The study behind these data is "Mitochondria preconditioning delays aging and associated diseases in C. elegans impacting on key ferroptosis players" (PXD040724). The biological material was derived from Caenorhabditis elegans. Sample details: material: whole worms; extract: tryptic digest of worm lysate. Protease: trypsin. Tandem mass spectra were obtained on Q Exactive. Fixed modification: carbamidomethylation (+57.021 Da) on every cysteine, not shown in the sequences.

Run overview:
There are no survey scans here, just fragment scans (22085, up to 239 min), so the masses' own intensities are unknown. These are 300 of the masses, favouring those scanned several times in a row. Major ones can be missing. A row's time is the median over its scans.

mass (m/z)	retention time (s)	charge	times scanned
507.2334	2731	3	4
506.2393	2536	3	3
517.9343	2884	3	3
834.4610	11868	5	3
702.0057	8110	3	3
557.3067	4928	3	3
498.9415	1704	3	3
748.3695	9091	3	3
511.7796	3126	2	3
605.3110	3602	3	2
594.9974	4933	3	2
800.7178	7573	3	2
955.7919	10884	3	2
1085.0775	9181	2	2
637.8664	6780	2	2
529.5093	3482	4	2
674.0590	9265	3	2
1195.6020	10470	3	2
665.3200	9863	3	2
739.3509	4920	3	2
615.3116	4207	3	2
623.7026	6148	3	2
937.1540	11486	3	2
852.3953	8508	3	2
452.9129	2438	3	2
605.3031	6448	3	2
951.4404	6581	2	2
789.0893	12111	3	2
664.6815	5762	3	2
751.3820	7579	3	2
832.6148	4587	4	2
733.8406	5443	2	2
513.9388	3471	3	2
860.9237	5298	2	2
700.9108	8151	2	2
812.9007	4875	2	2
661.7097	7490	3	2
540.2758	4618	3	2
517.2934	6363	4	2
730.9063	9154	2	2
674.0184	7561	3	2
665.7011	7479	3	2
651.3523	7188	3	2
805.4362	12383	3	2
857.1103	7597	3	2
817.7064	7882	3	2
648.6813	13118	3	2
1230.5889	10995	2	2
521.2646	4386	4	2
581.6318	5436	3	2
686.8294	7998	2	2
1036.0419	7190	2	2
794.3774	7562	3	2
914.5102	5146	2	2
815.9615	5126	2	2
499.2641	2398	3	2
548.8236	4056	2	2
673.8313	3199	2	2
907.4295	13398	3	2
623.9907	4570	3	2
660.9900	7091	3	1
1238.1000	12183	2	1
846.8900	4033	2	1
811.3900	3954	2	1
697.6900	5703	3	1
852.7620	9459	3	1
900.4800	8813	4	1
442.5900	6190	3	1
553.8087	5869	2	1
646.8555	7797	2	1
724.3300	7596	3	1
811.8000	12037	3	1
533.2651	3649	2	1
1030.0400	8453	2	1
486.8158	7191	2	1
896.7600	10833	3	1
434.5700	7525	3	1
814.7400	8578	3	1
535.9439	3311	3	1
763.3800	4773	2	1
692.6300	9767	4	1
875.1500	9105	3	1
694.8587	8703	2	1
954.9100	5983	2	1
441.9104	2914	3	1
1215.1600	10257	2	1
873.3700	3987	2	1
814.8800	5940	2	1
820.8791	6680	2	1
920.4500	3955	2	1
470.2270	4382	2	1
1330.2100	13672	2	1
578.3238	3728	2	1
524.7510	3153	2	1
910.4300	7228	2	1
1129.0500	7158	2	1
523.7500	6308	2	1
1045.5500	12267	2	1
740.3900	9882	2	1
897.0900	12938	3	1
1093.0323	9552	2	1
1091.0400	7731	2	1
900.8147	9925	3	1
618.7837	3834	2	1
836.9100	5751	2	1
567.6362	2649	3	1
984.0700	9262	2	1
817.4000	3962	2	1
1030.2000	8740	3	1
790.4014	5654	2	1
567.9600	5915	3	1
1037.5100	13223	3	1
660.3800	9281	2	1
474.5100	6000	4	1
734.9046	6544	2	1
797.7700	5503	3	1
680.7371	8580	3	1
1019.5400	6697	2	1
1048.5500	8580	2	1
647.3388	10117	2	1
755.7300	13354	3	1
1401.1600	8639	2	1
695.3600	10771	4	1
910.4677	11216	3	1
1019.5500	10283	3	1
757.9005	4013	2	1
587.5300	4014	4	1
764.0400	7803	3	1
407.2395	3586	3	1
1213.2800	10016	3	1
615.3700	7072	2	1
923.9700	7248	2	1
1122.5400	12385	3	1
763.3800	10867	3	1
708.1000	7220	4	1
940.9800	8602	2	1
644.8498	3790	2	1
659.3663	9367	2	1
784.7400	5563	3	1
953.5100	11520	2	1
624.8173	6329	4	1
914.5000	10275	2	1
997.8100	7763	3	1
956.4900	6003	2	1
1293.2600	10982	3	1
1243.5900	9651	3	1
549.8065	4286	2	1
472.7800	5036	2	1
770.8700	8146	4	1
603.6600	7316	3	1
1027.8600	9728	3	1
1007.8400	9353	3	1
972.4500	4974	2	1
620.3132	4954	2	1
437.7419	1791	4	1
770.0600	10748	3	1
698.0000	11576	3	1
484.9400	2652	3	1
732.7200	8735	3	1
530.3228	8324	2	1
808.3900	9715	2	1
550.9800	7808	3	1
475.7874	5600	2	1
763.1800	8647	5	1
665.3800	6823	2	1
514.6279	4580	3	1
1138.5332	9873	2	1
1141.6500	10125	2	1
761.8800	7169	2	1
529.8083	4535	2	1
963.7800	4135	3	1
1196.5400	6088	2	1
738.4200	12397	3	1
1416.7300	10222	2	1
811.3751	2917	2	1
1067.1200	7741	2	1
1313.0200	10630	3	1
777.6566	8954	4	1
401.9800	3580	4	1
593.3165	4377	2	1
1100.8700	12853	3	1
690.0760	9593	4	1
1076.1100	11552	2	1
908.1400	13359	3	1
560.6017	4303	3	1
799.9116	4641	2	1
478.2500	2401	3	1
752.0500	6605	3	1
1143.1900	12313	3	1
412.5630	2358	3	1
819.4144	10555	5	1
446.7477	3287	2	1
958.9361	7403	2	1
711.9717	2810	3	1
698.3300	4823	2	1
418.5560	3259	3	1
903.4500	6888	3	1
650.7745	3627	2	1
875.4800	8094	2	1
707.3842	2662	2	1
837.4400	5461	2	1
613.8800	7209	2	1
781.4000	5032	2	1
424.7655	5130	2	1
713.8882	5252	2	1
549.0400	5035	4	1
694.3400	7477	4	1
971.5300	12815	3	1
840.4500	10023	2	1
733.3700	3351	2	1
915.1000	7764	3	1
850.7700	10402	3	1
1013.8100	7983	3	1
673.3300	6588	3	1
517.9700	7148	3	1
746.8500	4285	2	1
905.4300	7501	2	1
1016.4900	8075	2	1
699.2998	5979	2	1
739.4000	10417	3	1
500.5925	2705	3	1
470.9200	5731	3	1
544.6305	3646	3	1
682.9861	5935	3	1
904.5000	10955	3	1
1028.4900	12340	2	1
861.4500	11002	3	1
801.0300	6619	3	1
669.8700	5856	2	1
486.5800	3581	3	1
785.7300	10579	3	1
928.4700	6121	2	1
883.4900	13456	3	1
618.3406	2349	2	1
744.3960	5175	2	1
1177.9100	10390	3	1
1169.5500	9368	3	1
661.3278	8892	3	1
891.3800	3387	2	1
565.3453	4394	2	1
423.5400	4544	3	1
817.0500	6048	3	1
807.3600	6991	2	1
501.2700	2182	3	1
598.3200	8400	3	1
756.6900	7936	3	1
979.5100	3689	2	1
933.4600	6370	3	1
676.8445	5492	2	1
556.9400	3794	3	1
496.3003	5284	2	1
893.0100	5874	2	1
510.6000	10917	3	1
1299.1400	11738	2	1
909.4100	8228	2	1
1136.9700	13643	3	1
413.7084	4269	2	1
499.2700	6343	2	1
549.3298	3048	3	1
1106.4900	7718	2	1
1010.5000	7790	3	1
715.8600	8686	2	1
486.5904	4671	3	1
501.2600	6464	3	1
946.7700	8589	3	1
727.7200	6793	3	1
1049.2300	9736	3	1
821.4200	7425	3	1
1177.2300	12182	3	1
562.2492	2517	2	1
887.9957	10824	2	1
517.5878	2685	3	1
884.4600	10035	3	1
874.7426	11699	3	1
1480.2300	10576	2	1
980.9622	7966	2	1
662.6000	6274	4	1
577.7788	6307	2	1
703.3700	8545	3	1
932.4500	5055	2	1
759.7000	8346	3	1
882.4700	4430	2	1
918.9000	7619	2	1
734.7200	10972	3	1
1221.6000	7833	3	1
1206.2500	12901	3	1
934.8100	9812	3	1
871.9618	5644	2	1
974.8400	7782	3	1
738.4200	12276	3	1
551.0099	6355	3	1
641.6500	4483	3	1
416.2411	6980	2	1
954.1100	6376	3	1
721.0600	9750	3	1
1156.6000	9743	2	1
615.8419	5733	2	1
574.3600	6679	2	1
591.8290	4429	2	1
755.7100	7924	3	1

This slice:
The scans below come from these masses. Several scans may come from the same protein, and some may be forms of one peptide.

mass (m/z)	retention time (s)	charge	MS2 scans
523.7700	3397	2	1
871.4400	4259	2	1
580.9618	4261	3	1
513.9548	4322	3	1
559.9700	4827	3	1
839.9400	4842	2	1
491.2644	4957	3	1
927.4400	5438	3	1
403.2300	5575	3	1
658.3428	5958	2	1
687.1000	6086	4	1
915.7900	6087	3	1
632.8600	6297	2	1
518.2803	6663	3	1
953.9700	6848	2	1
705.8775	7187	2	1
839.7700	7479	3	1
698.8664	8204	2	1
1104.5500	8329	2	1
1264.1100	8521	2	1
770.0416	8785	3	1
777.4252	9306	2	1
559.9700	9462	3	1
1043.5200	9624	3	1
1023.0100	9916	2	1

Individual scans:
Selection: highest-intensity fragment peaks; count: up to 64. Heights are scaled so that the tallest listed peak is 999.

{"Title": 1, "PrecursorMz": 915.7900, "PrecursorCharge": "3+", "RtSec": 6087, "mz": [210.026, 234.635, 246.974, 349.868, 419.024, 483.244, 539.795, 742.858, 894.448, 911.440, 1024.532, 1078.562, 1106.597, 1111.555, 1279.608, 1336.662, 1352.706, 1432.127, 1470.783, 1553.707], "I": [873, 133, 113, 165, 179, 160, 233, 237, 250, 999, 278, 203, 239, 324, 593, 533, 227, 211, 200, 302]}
Candidates, best first:
1) NASHKEQVALIGCGPASISCASFLAR via the M+1 peak (probable)
Labelled peaks: {"b9²⁺": 483.244, "b10²⁺": 539.795, "b8": 894.448, "y8": 911.440, "y9": 1024.532, "b10": 1078.562, "y10": 1111.555, "y13": 1336.662, "y15": 1553.707}

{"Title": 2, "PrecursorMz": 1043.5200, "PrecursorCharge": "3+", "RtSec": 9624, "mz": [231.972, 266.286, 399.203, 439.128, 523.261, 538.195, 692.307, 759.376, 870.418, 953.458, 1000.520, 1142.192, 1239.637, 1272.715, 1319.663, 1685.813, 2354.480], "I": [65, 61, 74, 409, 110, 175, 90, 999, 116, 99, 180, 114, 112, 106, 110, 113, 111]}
Candidates, best first:
1) CDYVISAFGSTLKEDAVLSALQPCQLNK via the M+1 peak (possible)
Labelled peaks: {"b3": 439.128, "b4": 538.195, "y6": 759.376, "y7-NH3": 870.418, "y8": 1000.520}

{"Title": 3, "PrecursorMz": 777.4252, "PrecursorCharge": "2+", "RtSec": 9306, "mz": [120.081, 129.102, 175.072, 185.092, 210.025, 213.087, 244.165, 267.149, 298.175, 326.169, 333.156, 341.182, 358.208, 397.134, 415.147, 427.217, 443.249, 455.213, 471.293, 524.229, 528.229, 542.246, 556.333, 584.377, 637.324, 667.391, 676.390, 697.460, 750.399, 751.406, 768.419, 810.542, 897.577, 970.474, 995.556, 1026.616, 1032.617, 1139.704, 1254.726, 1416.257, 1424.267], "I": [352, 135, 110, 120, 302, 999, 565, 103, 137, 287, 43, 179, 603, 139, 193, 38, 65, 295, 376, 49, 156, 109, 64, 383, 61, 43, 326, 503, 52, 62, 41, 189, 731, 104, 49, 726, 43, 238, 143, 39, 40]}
Candidates, best first:
1) DSPDIESLLILNPK (confident)
Labelled peaks: {"y1-H2O": 129.102, "a2": 175.072, "int(SP)": 185.092, "int(PD)": 213.087, "y2": 244.165, "int(PDI)": 326.169, "y3-NH3": 341.182, "y3": 358.208, "b4-H2O": 397.134, "b4": 415.147, "int(IESL)": 443.249, "int(PDIE)": 455.213, "y4": 471.293, "b5": 528.229, "int(PDIES)": 542.246, "y5": 584.377, "y12-H2O²⁺": 667.391, "y12²⁺": 676.390, "y6": 697.460, "precursor-H2O²⁺": 768.419, "y7": 810.542, "y8": 897.577, "b9": 970.474, "y9": 1026.616, "y10": 1139.704, "y11": 1254.726}

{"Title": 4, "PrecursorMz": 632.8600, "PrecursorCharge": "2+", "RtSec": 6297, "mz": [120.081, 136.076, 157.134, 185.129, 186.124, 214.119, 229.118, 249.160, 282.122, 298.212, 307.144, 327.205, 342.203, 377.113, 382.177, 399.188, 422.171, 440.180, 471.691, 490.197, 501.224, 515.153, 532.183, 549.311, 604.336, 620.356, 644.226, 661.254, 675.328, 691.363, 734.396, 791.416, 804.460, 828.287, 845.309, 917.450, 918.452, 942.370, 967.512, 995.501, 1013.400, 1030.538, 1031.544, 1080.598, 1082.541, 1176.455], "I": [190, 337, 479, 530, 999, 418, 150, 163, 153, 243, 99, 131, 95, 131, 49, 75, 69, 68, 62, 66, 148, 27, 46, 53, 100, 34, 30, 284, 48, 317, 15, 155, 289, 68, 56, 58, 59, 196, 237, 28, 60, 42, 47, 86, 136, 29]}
Candidates, best first:
1) ALLYLSGAESLK (probable)
Labelled peaks: {"immonium Y": 136.076, "a2": 157.134, "b2": 185.129, "b3": 298.212, "y6": 604.336, "y7": 691.363, "y8": 804.460, "y9": 967.512, "y10": 1080.598}
Likely co-fragmented peptide: ALSGFGNAFLNR/2 at m/z 633.83, with y5 620.356, y6 734.396, y7 791.416, y10 1082.541

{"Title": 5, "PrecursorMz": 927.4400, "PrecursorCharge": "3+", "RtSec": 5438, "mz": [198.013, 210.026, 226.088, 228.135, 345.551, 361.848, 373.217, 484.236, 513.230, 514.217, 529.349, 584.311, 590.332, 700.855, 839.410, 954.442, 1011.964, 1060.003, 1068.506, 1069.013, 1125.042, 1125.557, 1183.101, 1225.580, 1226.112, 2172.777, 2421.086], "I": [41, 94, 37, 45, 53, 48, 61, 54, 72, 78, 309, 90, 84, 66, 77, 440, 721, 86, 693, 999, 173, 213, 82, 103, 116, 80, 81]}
Candidates, best first:
1) LSESNLLDTENYHFASRPDTQVSR via the M+1 peak (probable)
2) LSESN(deam)LLDTENYHFASRPDTQVSR (unlikely)
The extra dalton could be deamidation or an isotope peak.
Labelled peaks, assuming the first: {"int(NL)": 228.135, "b5-H2O": 513.230, "b5-NH3": 514.217, "y5": 590.332, "y12²⁺": 700.855, "y14²⁺": 839.410, "y16²⁺": 954.442, "y17²⁺": 1011.964, "y18-NH3²⁺": 1060.003, "y18²⁺": 1068.506, "y18²⁺+i": 1069.013, "y19²⁺": 1125.042, "y21²⁺": 1225.580}

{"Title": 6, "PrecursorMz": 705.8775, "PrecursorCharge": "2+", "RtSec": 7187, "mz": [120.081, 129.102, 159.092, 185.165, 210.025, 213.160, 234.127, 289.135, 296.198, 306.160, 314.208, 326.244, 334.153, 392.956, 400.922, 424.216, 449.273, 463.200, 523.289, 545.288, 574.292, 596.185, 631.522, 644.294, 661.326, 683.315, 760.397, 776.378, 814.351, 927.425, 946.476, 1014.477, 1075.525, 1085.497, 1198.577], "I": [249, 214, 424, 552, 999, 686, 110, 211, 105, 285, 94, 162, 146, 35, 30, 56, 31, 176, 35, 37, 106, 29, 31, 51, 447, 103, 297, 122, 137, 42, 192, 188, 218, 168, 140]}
Candidates, best first:
1) IVIASIMCVYNK (confident)
Labelled peaks: {"y1-H2O": 129.102, "a2": 185.165, "b2": 213.160, "b3": 326.244, "y3": 424.216, "y4": 523.289, "y5": 683.315, "y6": 814.351, "y7": 927.425, "y8": 1014.477, "y9": 1085.497, "y10": 1198.577}

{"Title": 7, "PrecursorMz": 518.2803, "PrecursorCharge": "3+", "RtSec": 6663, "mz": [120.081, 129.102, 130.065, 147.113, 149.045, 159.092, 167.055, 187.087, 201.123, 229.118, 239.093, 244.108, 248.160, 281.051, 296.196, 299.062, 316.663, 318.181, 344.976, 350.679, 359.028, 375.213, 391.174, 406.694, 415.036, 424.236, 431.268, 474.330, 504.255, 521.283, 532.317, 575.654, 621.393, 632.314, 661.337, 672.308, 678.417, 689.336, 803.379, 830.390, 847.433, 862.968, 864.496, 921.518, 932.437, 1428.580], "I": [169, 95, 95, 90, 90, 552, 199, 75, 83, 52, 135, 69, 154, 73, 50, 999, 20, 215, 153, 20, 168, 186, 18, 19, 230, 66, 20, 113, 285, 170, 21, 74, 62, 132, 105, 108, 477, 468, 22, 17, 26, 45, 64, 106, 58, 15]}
Candidates, best first:
1) RAFEQGWGFILTK (confident)
Labelled peaks: {"immonium F": 120.081, "y1-H2O": 129.102, "y1": 147.113, "immonium W": 159.092, "int(GW)": 244.108, "y2": 248.160, "b5²⁺": 316.663, "int(GFI)": 318.181, "b3": 375.213, "int(WGF)": 391.174, "y7-NH3²⁺": 424.236, "int(GFIL)": 431.268, "y4": 474.330, "b4": 504.255, "y5": 621.393, "b5": 632.314, "a6": 661.337, "b6-NH3": 672.308, "y6": 678.417, "b6": 689.336, "y7": 864.496, "y8": 921.518, "b8": 932.437}

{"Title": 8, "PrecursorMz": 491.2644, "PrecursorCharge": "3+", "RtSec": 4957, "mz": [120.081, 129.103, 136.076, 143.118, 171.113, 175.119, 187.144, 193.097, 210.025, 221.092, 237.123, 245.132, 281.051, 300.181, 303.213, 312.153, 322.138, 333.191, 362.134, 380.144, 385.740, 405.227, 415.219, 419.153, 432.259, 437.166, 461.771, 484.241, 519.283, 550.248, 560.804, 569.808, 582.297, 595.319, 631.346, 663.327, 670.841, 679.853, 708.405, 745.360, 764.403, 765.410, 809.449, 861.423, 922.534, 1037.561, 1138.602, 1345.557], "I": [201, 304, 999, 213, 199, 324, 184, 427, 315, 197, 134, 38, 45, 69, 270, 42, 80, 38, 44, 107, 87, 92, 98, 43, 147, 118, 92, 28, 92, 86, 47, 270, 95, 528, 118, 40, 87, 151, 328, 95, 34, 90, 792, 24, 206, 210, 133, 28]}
Candidates, best first:
1) LGYTDITIYEKR (confident)
Labelled peaks: {"immonium Y": 136.076, "a2": 143.118, "b2": 171.113, "y1": 175.119, "int(GY-CO)": 193.097, "int(GY)": 221.092, "y2": 303.213, "int(GYT)": 322.138, "int(YTD-H2O)": 362.134, "int(YTD)": 380.144, "y6²⁺": 405.227, "y3": 432.259, "int(GYTD)": 437.166, "y7²⁺": 461.771, "y8²⁺": 519.283, "b5": 550.248, "y9-H2O²⁺": 560.804, "y9²⁺": 569.808, "y4": 595.319, "b6": 663.327, "y11-H2O²⁺": 670.841, "y11²⁺": 679.853, "y5": 708.405, "y6": 809.449, "y7": 922.534, "y8": 1037.561, "y9": 1138.602}

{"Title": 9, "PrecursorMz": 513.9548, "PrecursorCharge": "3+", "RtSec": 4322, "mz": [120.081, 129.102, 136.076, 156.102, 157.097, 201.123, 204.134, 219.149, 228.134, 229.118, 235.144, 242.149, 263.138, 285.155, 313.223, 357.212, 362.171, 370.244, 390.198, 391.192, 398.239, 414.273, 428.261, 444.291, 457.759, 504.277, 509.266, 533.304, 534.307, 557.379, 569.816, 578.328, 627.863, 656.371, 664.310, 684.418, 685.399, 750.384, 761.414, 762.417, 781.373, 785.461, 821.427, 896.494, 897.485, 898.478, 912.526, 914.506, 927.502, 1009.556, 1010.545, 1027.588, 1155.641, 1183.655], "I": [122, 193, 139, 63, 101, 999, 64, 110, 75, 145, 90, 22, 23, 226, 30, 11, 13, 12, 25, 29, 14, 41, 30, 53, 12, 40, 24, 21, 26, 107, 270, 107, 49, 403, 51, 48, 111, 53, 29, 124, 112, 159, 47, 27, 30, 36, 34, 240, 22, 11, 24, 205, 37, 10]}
Candidates, best first:
1) DIGVQIETNRPLGK (confident)
Labelled peaks: {"y1-H2O": 129.102, "int(GV)": 157.097, "a2": 201.123, "y2": 204.134, "int(VQ)": 228.134, "b2": 229.118, "int(QI)": 242.149, "int(GVQ)": 285.155, "int(IGVQ)": 398.239, "y4": 414.273, "y8²⁺": 457.759, "y10-NH3²⁺": 569.816, "y10²⁺": 578.328, "y11²⁺": 627.863, "y12²⁺": 656.371, "y6": 684.418, "y7": 785.461, "y8-H2O": 896.494, "y8-NH3": 897.485, "y8": 914.506, "y9": 1027.588, "y10": 1155.641}

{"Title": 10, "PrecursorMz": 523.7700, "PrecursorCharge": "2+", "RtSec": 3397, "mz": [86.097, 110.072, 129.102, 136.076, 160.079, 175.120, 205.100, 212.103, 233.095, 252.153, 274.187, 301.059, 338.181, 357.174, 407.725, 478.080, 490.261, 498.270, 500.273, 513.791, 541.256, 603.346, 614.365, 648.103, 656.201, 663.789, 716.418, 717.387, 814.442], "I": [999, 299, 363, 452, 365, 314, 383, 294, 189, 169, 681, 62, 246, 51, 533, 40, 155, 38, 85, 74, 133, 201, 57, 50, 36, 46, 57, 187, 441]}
Candidates, best first:
1) MTPNITDVR (confident)
Labelled peaks: {"immonium L/I": 86.097, "y1": 175.120, "a2": 205.100, "int(PN)": 212.103, "b2": 233.095, "y2": 274.187, "y7²⁺": 407.725, "y4": 490.261, "y5": 603.346, "y6": 717.387, "y7": 814.442}

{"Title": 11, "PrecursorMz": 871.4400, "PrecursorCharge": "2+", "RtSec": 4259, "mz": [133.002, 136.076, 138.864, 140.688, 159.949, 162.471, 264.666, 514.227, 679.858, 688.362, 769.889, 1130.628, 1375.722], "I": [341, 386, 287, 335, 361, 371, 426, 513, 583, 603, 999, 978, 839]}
Candidates, best first:
1) TTYGGMSGSAIRPIAMK via the M+1 peak (possible)
Labelled peaks: {"immonium Y": 136.076, "y14-NH3²⁺": 679.858, "y14²⁺": 688.362, "y15²⁺": 769.889, "y11": 1130.628, "y14": 1375.722}

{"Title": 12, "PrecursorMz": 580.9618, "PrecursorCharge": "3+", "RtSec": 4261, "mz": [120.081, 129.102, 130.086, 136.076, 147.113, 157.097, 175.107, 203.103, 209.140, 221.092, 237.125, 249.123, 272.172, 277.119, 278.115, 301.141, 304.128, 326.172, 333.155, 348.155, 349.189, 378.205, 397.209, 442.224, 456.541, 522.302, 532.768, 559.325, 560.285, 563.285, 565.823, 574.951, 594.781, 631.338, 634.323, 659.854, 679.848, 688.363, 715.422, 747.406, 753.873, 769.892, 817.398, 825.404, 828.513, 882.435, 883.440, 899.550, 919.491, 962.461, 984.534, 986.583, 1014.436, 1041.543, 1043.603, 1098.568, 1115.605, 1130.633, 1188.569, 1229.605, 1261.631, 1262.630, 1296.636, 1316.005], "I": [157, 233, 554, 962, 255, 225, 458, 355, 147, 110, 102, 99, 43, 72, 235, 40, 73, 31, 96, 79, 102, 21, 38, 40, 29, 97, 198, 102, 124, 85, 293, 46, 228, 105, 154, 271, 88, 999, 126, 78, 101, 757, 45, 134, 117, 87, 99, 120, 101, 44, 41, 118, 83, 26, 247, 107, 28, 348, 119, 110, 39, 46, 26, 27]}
Candidates, best first:
1) TTYGGMSGSAIRPIAMK (confident)
Labelled peaks: {"y1-H2O": 129.102, "y1-NH3": 130.086, "immonium Y": 136.076, "y1": 147.113, "a2": 175.107, "b2": 203.103, "int(YG)": 221.092, "int(YGG)": 278.115, "b3-H2O": 348.155, "y3": 349.189, "y10²⁺": 522.302, "y5": 559.325, "y11²⁺": 565.823, "y12²⁺": 631.338, "y13²⁺": 659.854, "y14-NH3²⁺": 679.848, "y14²⁺": 688.363, "y6": 715.422, "y15²⁺": 769.892, "y7": 828.513, "y8": 899.550, "y9": 986.583, "y10": 1043.603, "y11": 1130.633}

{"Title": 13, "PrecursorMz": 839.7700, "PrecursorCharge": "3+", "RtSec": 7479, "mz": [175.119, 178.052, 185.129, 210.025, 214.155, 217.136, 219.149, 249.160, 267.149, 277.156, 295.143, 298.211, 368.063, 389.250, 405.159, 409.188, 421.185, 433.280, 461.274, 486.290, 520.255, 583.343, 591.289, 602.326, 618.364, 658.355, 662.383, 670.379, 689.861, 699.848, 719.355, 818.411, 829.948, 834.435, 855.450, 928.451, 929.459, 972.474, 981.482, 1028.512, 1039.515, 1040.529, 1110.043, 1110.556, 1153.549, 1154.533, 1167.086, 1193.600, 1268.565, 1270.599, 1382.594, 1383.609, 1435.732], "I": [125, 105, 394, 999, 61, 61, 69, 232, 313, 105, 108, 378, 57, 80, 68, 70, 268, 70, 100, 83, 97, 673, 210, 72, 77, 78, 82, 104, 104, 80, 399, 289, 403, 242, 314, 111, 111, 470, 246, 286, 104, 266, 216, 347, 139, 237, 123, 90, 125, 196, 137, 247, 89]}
Candidates, best first:
1) ALLYLSGAESLKNWDGQSPPIEK via the M+1 peak (probable)
Labelled peaks: {"b2": 185.129, "b3": 298.211, "a4": 433.280, "b4": 461.274, "y4": 486.290, "y5": 583.343, "y6": 670.379, "y12²⁺": 699.848, "y8": 855.450, "y17²⁺": 928.451, "y19²⁺": 1028.512, "y20²⁺": 1110.043, "y11": 1270.599}

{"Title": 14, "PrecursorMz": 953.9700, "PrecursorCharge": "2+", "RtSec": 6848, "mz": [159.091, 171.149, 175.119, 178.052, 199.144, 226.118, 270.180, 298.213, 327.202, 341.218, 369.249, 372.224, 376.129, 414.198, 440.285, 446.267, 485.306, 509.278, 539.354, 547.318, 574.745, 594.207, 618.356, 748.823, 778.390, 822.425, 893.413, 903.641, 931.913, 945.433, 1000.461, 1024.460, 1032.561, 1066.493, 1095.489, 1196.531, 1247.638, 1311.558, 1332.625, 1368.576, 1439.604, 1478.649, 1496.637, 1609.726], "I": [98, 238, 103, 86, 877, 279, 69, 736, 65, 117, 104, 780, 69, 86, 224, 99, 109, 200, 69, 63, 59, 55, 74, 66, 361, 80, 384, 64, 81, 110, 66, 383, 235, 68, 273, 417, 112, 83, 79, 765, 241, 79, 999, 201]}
Candidates, best first:
1) VVVLGAGDTAMDCATSALR (confident)
Labelled peaks: {"a2": 171.149, "y1": 175.119, "b2": 199.144, "int(VLG)": 270.180, "b3": 298.213, "int(VLGA)": 341.218, "int(VVLG)": 369.249, "y4": 446.267, "b6": 539.354, "y5": 547.318, "y6": 618.356, "y15²⁺": 748.823, "y7": 778.390, "y8": 893.413, "y9": 1024.460, "y10": 1095.489, "y11": 1196.531, "y12": 1311.558, "y13": 1368.576, "y14": 1439.604, "y15-H2O": 1478.649, "y15": 1496.637, "y16": 1609.726}

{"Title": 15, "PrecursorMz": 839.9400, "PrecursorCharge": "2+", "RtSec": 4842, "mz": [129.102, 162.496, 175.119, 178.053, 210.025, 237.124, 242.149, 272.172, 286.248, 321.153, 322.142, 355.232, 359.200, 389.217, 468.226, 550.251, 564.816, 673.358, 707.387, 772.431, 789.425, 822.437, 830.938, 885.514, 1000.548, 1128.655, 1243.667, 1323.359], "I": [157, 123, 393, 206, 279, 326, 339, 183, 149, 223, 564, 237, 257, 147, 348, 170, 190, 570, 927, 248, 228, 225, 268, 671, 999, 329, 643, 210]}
Candidates, best first:
1) TYGLDKDLVTNVSPR via the M+1 peak (confident)
Labelled peaks: {"y1": 175.119, "a2": 237.124, "y2": 272.172, "b3": 322.142, "y3": 359.200, "b5": 550.251, "y10²⁺": 564.816, "y6": 673.358, "y13²⁺": 707.387, "y7": 772.431, "precursor-NH3²⁺": 830.938, "y8": 885.514, "y9": 1000.548, "y10": 1128.655, "y11": 1243.667}

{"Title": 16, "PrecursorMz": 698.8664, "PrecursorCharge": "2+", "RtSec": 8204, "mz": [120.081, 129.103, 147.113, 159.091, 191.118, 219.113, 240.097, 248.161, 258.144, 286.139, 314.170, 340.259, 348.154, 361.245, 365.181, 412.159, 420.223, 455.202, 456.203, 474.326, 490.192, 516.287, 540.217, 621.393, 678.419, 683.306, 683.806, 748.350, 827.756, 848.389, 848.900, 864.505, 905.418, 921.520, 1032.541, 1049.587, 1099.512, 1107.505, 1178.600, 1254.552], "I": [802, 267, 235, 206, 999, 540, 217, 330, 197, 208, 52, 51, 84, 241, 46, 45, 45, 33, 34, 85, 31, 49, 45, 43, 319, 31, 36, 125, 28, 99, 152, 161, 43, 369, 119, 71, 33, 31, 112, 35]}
Compared with scan 7, the neutral mass is about 156.10 Da lighter. The peaks in common include scan 7's y1, y2, y4, y5, y6, y7 and y8. Shifted by that mass: that scan's b3 to 219.113 (b2 here), b4 to 348.154 (b3 here).
Candidates, best first:
1) AFEQGWGFILTK (confident)
Labelled peaks: {"immonium F": 120.081, "y1-H2O": 129.103, "y1": 147.113, "immonium W": 159.091, "a2": 191.118, "b2": 219.113, "y2": 248.161, "b3": 348.154, "y3": 361.245, "y4": 474.326, "y9-H2O²⁺": 516.287, "y5": 621.393, "y6": 678.419, "y7": 864.505, "y8": 921.520, "y9-NH3": 1032.541, "y9": 1049.587, "y10": 1178.600}

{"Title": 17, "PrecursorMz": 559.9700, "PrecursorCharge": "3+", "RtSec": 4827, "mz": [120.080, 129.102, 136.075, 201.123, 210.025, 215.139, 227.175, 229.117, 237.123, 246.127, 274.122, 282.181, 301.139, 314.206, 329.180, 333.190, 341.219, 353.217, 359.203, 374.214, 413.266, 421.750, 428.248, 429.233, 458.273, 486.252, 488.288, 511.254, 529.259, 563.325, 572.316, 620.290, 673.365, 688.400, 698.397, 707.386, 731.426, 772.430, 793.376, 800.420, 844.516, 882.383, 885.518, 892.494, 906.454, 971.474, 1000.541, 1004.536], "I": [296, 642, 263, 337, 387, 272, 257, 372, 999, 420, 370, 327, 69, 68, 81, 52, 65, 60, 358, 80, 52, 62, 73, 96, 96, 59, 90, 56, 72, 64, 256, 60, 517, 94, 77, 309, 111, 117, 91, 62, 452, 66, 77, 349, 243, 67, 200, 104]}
Candidates, best first:
1) TYGLDKDLVTNVSPR (probable)
Labelled peaks: {"immonium Y": 136.075, "a2": 237.123, "int(LVT)": 314.206, "y3": 359.203, "int(LVTN)": 428.248, "int(DLVT)": 429.233, "y4": 458.273, "y5": 572.316, "y6": 673.365, "y13-H2O²⁺": 698.397, "y13²⁺": 707.386, "y7": 772.430, "b7": 793.376, "y8": 885.518, "b8": 906.454, "y9": 1000.541}

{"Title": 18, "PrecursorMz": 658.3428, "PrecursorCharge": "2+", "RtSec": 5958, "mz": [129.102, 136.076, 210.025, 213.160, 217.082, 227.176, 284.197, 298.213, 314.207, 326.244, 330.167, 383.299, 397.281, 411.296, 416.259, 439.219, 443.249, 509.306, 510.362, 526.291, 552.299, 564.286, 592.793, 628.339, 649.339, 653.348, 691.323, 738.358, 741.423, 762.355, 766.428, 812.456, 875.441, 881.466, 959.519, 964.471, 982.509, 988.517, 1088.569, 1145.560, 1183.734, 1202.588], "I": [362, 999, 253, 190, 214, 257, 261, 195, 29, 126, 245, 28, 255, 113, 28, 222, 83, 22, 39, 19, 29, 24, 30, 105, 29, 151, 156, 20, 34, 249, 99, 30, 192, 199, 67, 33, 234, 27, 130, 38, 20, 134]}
Compared with scan 8, this peptide measures about 156.10 Da lighter. Shifted by that mass: that scan's y4 to 439.219 (y3 here), y5 to 552.299 (y4 here), y6 to 653.348 (y5 here), y7 to 766.428 (y6 here), y8 to 881.466 (y7 here).
Candidates, best first:
1) LGYTDITIYEK (confident)
Labelled peaks: {"y1-H2O": 129.102, "immonium Y": 136.076, "int(TDI)": 330.167, "y3": 439.219, "int(DITI)": 443.249, "y4": 552.299, "y9-H2O²⁺": 564.286, "y10-H2O²⁺": 592.793, "precursor-H2O²⁺": 649.339, "y5": 653.348, "y6": 766.428, "y7": 881.466, "y8": 982.509, "y9": 1145.560, "y10": 1202.588}

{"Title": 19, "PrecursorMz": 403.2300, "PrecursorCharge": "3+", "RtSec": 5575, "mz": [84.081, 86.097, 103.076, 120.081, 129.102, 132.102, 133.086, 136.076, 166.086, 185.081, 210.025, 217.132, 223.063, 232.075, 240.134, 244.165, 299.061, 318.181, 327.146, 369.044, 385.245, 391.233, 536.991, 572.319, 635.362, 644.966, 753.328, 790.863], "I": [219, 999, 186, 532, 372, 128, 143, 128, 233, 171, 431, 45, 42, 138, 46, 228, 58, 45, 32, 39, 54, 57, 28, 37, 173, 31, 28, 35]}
Candidates, best first:
1) ACVKIPFFPK via the M+1 peak (probable)
Labelled peaks: {"immonium K-NH3": 84.081, "immonium L/I": 86.097, "immonium F": 120.081, "y1-H2O": 129.102, "b2": 232.075, "y2": 244.165, "y5²⁺": 318.181, "y3": 391.233, "b5": 572.319}

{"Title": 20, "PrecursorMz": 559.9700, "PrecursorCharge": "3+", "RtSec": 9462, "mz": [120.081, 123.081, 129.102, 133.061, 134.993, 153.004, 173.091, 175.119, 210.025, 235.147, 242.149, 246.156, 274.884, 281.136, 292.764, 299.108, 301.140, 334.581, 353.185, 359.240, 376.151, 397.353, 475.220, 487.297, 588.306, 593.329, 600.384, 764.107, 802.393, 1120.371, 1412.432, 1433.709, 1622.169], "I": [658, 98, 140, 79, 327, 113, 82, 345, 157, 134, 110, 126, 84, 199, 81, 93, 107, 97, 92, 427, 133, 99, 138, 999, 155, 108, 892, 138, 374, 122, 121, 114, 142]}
Candidates, best first:
1) LPYDVVDFEIQLAR (confident)
Labelled peaks: {"immonium F": 120.081, "y1": 175.119, "int(IQ)": 242.149, "y2": 246.156, "y3": 359.240, "int(PYD)": 376.151, "int(PYDV)": 475.220, "y4": 487.297, "b5": 588.306, "y5": 600.384, "b7": 802.393}

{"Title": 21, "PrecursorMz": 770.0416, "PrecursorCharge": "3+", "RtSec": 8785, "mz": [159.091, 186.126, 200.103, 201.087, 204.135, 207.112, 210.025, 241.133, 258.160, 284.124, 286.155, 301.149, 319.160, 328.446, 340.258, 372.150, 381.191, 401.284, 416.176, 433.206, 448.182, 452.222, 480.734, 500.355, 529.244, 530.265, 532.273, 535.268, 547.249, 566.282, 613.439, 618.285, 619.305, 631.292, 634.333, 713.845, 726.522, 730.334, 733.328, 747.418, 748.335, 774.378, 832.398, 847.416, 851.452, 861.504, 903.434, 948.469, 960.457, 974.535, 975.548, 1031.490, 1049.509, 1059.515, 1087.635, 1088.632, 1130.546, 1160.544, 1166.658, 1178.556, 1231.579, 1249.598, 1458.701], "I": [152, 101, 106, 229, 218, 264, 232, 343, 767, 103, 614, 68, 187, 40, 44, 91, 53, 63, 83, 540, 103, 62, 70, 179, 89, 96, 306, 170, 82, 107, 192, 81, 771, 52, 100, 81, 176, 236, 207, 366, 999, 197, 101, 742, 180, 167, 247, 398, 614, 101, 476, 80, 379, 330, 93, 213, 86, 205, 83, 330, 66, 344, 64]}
Candidates, best first:
1) WVFAGGDVAGVAETTVESVNDGK (confident)
Labelled peaks: {"immonium W": 159.091, "int(AE)": 201.087, "y2": 204.135, "a2": 258.160, "b2": 286.155, "y3-H2O": 301.149, "y3": 319.160, "y4-NH3": 416.176, "y4": 433.206, "y5": 532.273, "y6": 619.305, "y7-H2O": 730.334, "b7": 733.328, "b8": 832.398, "y8": 847.416, "b9": 903.434, "y9": 948.469, "b10": 960.457, "y10-H2O": 1031.490, "y10": 1049.509, "b11": 1059.515, "y11-H2O": 1160.544, "y11": 1178.556, "y12-H2O": 1231.579, "y12": 1249.598, "y15-H2O": 1458.701}

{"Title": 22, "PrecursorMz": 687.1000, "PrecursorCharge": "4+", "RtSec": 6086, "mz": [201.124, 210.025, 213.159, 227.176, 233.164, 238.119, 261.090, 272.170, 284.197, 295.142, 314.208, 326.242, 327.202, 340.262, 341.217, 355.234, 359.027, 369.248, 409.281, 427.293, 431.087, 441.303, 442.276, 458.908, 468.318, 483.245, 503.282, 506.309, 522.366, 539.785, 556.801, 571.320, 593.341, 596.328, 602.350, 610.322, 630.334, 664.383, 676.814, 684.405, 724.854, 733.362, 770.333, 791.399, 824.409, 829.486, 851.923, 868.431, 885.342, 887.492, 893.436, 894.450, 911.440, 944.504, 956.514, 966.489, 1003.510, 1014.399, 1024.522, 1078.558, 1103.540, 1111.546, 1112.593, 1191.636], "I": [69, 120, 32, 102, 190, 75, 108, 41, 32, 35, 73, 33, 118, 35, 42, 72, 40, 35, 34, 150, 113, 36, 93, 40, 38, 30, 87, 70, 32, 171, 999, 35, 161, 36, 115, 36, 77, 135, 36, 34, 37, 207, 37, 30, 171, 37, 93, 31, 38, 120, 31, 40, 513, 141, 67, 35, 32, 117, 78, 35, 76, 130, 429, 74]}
Candidates, best first:
1) NASHKEQVALIGCGPASISCASFLAR via the M+1 peak (probable)
Labelled peaks: {"int(VAL)": 284.197, "int(ALIG)": 355.234, "b9²⁺": 483.245, "y4": 506.309, "b10²⁺": 539.785, "y5": 593.341, "b11²⁺": 596.328, "y6": 664.383, "b14-NH3²⁺": 724.854, "b14²⁺": 733.362, "y7": 824.409, "b17-H2O²⁺": 851.923, "y8-H2O": 893.436, "b8": 894.450, "y8": 911.440, "y19-H2O²⁺": 966.489, "y9": 1024.522, "b10": 1078.558, "y10": 1111.546, "b11": 1191.636}

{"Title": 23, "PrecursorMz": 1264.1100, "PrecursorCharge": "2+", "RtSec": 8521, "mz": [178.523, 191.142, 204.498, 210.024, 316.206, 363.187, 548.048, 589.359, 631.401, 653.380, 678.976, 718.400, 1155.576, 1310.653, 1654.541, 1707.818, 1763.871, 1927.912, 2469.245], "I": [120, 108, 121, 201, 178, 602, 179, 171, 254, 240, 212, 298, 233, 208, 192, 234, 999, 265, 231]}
Candidates, best first:
1) GSTSGPLYGPNQGSFMNIELISEK via the M+1 peak (possible)
2) GSTSGPLYGPN(deam)QGSFMNIELISEK (unlikely)
3) GSTSGPLYGPNQGSFMN(deam)IELISEK (unlikely)
4) GSTSGPLYGPNQ(deam)GSFMNIELISEK (unlikely)
The extra dalton could be deamidation or an isotope peak.
Labelled peaks, assuming the first: {"y3": 363.187, "y5": 589.359, "y6": 718.400, "y11": 1310.653, "y16": 1763.871, "y23": 2469.245}

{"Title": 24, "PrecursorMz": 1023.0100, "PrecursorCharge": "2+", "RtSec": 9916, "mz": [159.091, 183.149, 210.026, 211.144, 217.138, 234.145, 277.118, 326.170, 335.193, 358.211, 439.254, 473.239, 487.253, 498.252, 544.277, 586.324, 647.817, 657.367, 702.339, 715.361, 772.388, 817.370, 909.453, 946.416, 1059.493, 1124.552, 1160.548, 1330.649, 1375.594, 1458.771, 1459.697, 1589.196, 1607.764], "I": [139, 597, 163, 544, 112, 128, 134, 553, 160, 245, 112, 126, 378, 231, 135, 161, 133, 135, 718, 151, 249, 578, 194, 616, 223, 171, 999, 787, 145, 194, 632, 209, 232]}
Candidates, best first:
1) IDPLFEGLTIEN(deam)GFYTSK (probable)
Labelled peaks: {"int(PL-CO)": 183.149, "int(PL)": 211.144, "y2": 234.145, "int(FE)": 277.118, "b3": 326.170, "y3": 335.193, "int(PLF)": 358.211, "b4": 439.254, "int(DPLF)": 473.239, "int(PLFE)": 487.253, "y4": 498.252, "int(PLFEG)": 544.277, "b5": 586.324, "y6": 702.339, "b6": 715.361, "b7": 772.388, "y7": 817.370, "y8": 946.416, "y9": 1059.493, "y10": 1160.548, "y12": 1330.649, "y13": 1459.697}

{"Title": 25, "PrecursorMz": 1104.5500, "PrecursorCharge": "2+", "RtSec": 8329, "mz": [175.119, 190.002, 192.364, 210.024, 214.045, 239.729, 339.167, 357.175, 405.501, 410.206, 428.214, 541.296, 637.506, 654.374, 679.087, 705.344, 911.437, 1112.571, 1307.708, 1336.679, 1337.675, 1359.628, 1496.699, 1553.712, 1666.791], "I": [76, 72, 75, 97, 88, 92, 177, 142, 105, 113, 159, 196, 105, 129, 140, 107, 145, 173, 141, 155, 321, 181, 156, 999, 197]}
Candidates, best first:
1) EQVALIGCGPASISCASFLAR via the M+1 peak (probable)
Labelled peaks: {"y1": 175.119, "b3-H2O": 339.167, "b3": 357.175, "b4-H2O": 410.206, "b4": 428.214, "b5": 541.296, "b6": 654.374, "y8": 911.437, "y13": 1336.679, "y13+i": 1337.675, "y14": 1496.699, "y15": 1553.712, "y16": 1666.791}

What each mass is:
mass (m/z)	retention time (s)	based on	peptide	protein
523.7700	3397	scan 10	MTPNITDVR	dpyd-1
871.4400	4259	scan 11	TTYGGMSGSAIRPIAMK via the M+1 peak (uncertain)	dpyd-1, if the peptide is right
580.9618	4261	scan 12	TTYGGMSGSAIRPIAMK	dpyd-1
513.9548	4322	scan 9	DIGVQIETNRPLGK	dpyd-1
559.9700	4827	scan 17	TYGLDKDLVTNVSPR	dpyd-1
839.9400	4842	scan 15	TYGLDKDLVTNVSPR via the M+1 peak	dpyd-1
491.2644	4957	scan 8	LGYTDITIYEKR	dpyd-1
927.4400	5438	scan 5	LSESNLLDTENYHFASRPDTQVSR via the M+1 peak	dpyd-1
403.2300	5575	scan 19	ACVKIPFFPK via the M+1 peak	dpyd-1
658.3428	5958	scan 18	LGYTDITIYEK	dpyd-1
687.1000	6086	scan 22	NASHKEQVALIGCGPASISCASFLAR via the M+1 peak	dpyd-1
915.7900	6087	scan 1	NASHKEQVALIGCGPASISCASFLAR via the M+1 peak	dpyd-1
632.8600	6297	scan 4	ALLYLSGAESLK	dpyd-1
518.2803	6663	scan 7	RAFEQGWGFILTK	dpyd-1
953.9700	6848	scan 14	VVVLGAGDTAMDCATSALR	dpyd-1
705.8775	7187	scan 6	IVIASIMCVYNK	dpyd-1
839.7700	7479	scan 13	ALLYLSGAESLKNWDGQSPPIEK via the M+1 peak	dpyd-1
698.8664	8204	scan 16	AFEQGWGFILTK	dpyd-1
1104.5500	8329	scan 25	EQVALIGCGPASISCASFLAR via the M+1 peak	dpyd-1
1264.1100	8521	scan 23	GSTSGPLYGPNQGSFMNIELISEK via the M+1 peak (uncertain)	dpyd-1
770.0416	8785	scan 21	WVFAGGDVAGVAETTVESVNDGK	dpyd-1
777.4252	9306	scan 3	DSPDIESLLILNPK	dpyd-1
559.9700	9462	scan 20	LPYDVVDFEIQLAR	dpyd-1
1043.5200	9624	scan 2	CDYVISAFGSTLKEDAVLSALQPCQLNK via the M+1 peak (uncertain)	dpyd-1, if the peptide is right
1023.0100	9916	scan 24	IDPLFEGLTIEN(deam)GFYTSK	dpyd-1

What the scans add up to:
- Scans 1, 3, 4, 5, 6, 7, 8, 9, 10, 12, 13, 14, 15, 16, 17, 18, 19, 20, 21, 22, 23, 24 and 25: 21 peptides of Dihydropyrimidine dehydrogenase [NADP(+)] (dpyd-1, Q18164). These scans cover residues 20-33, 196-233, 249-276, 303-320, 349-367, 489-511, 576-603, 607-630, 650-661, 714-732, 774-790, 850-872 and 905-928 of its 1059 residues. Scans 2 and 11 may belong here too.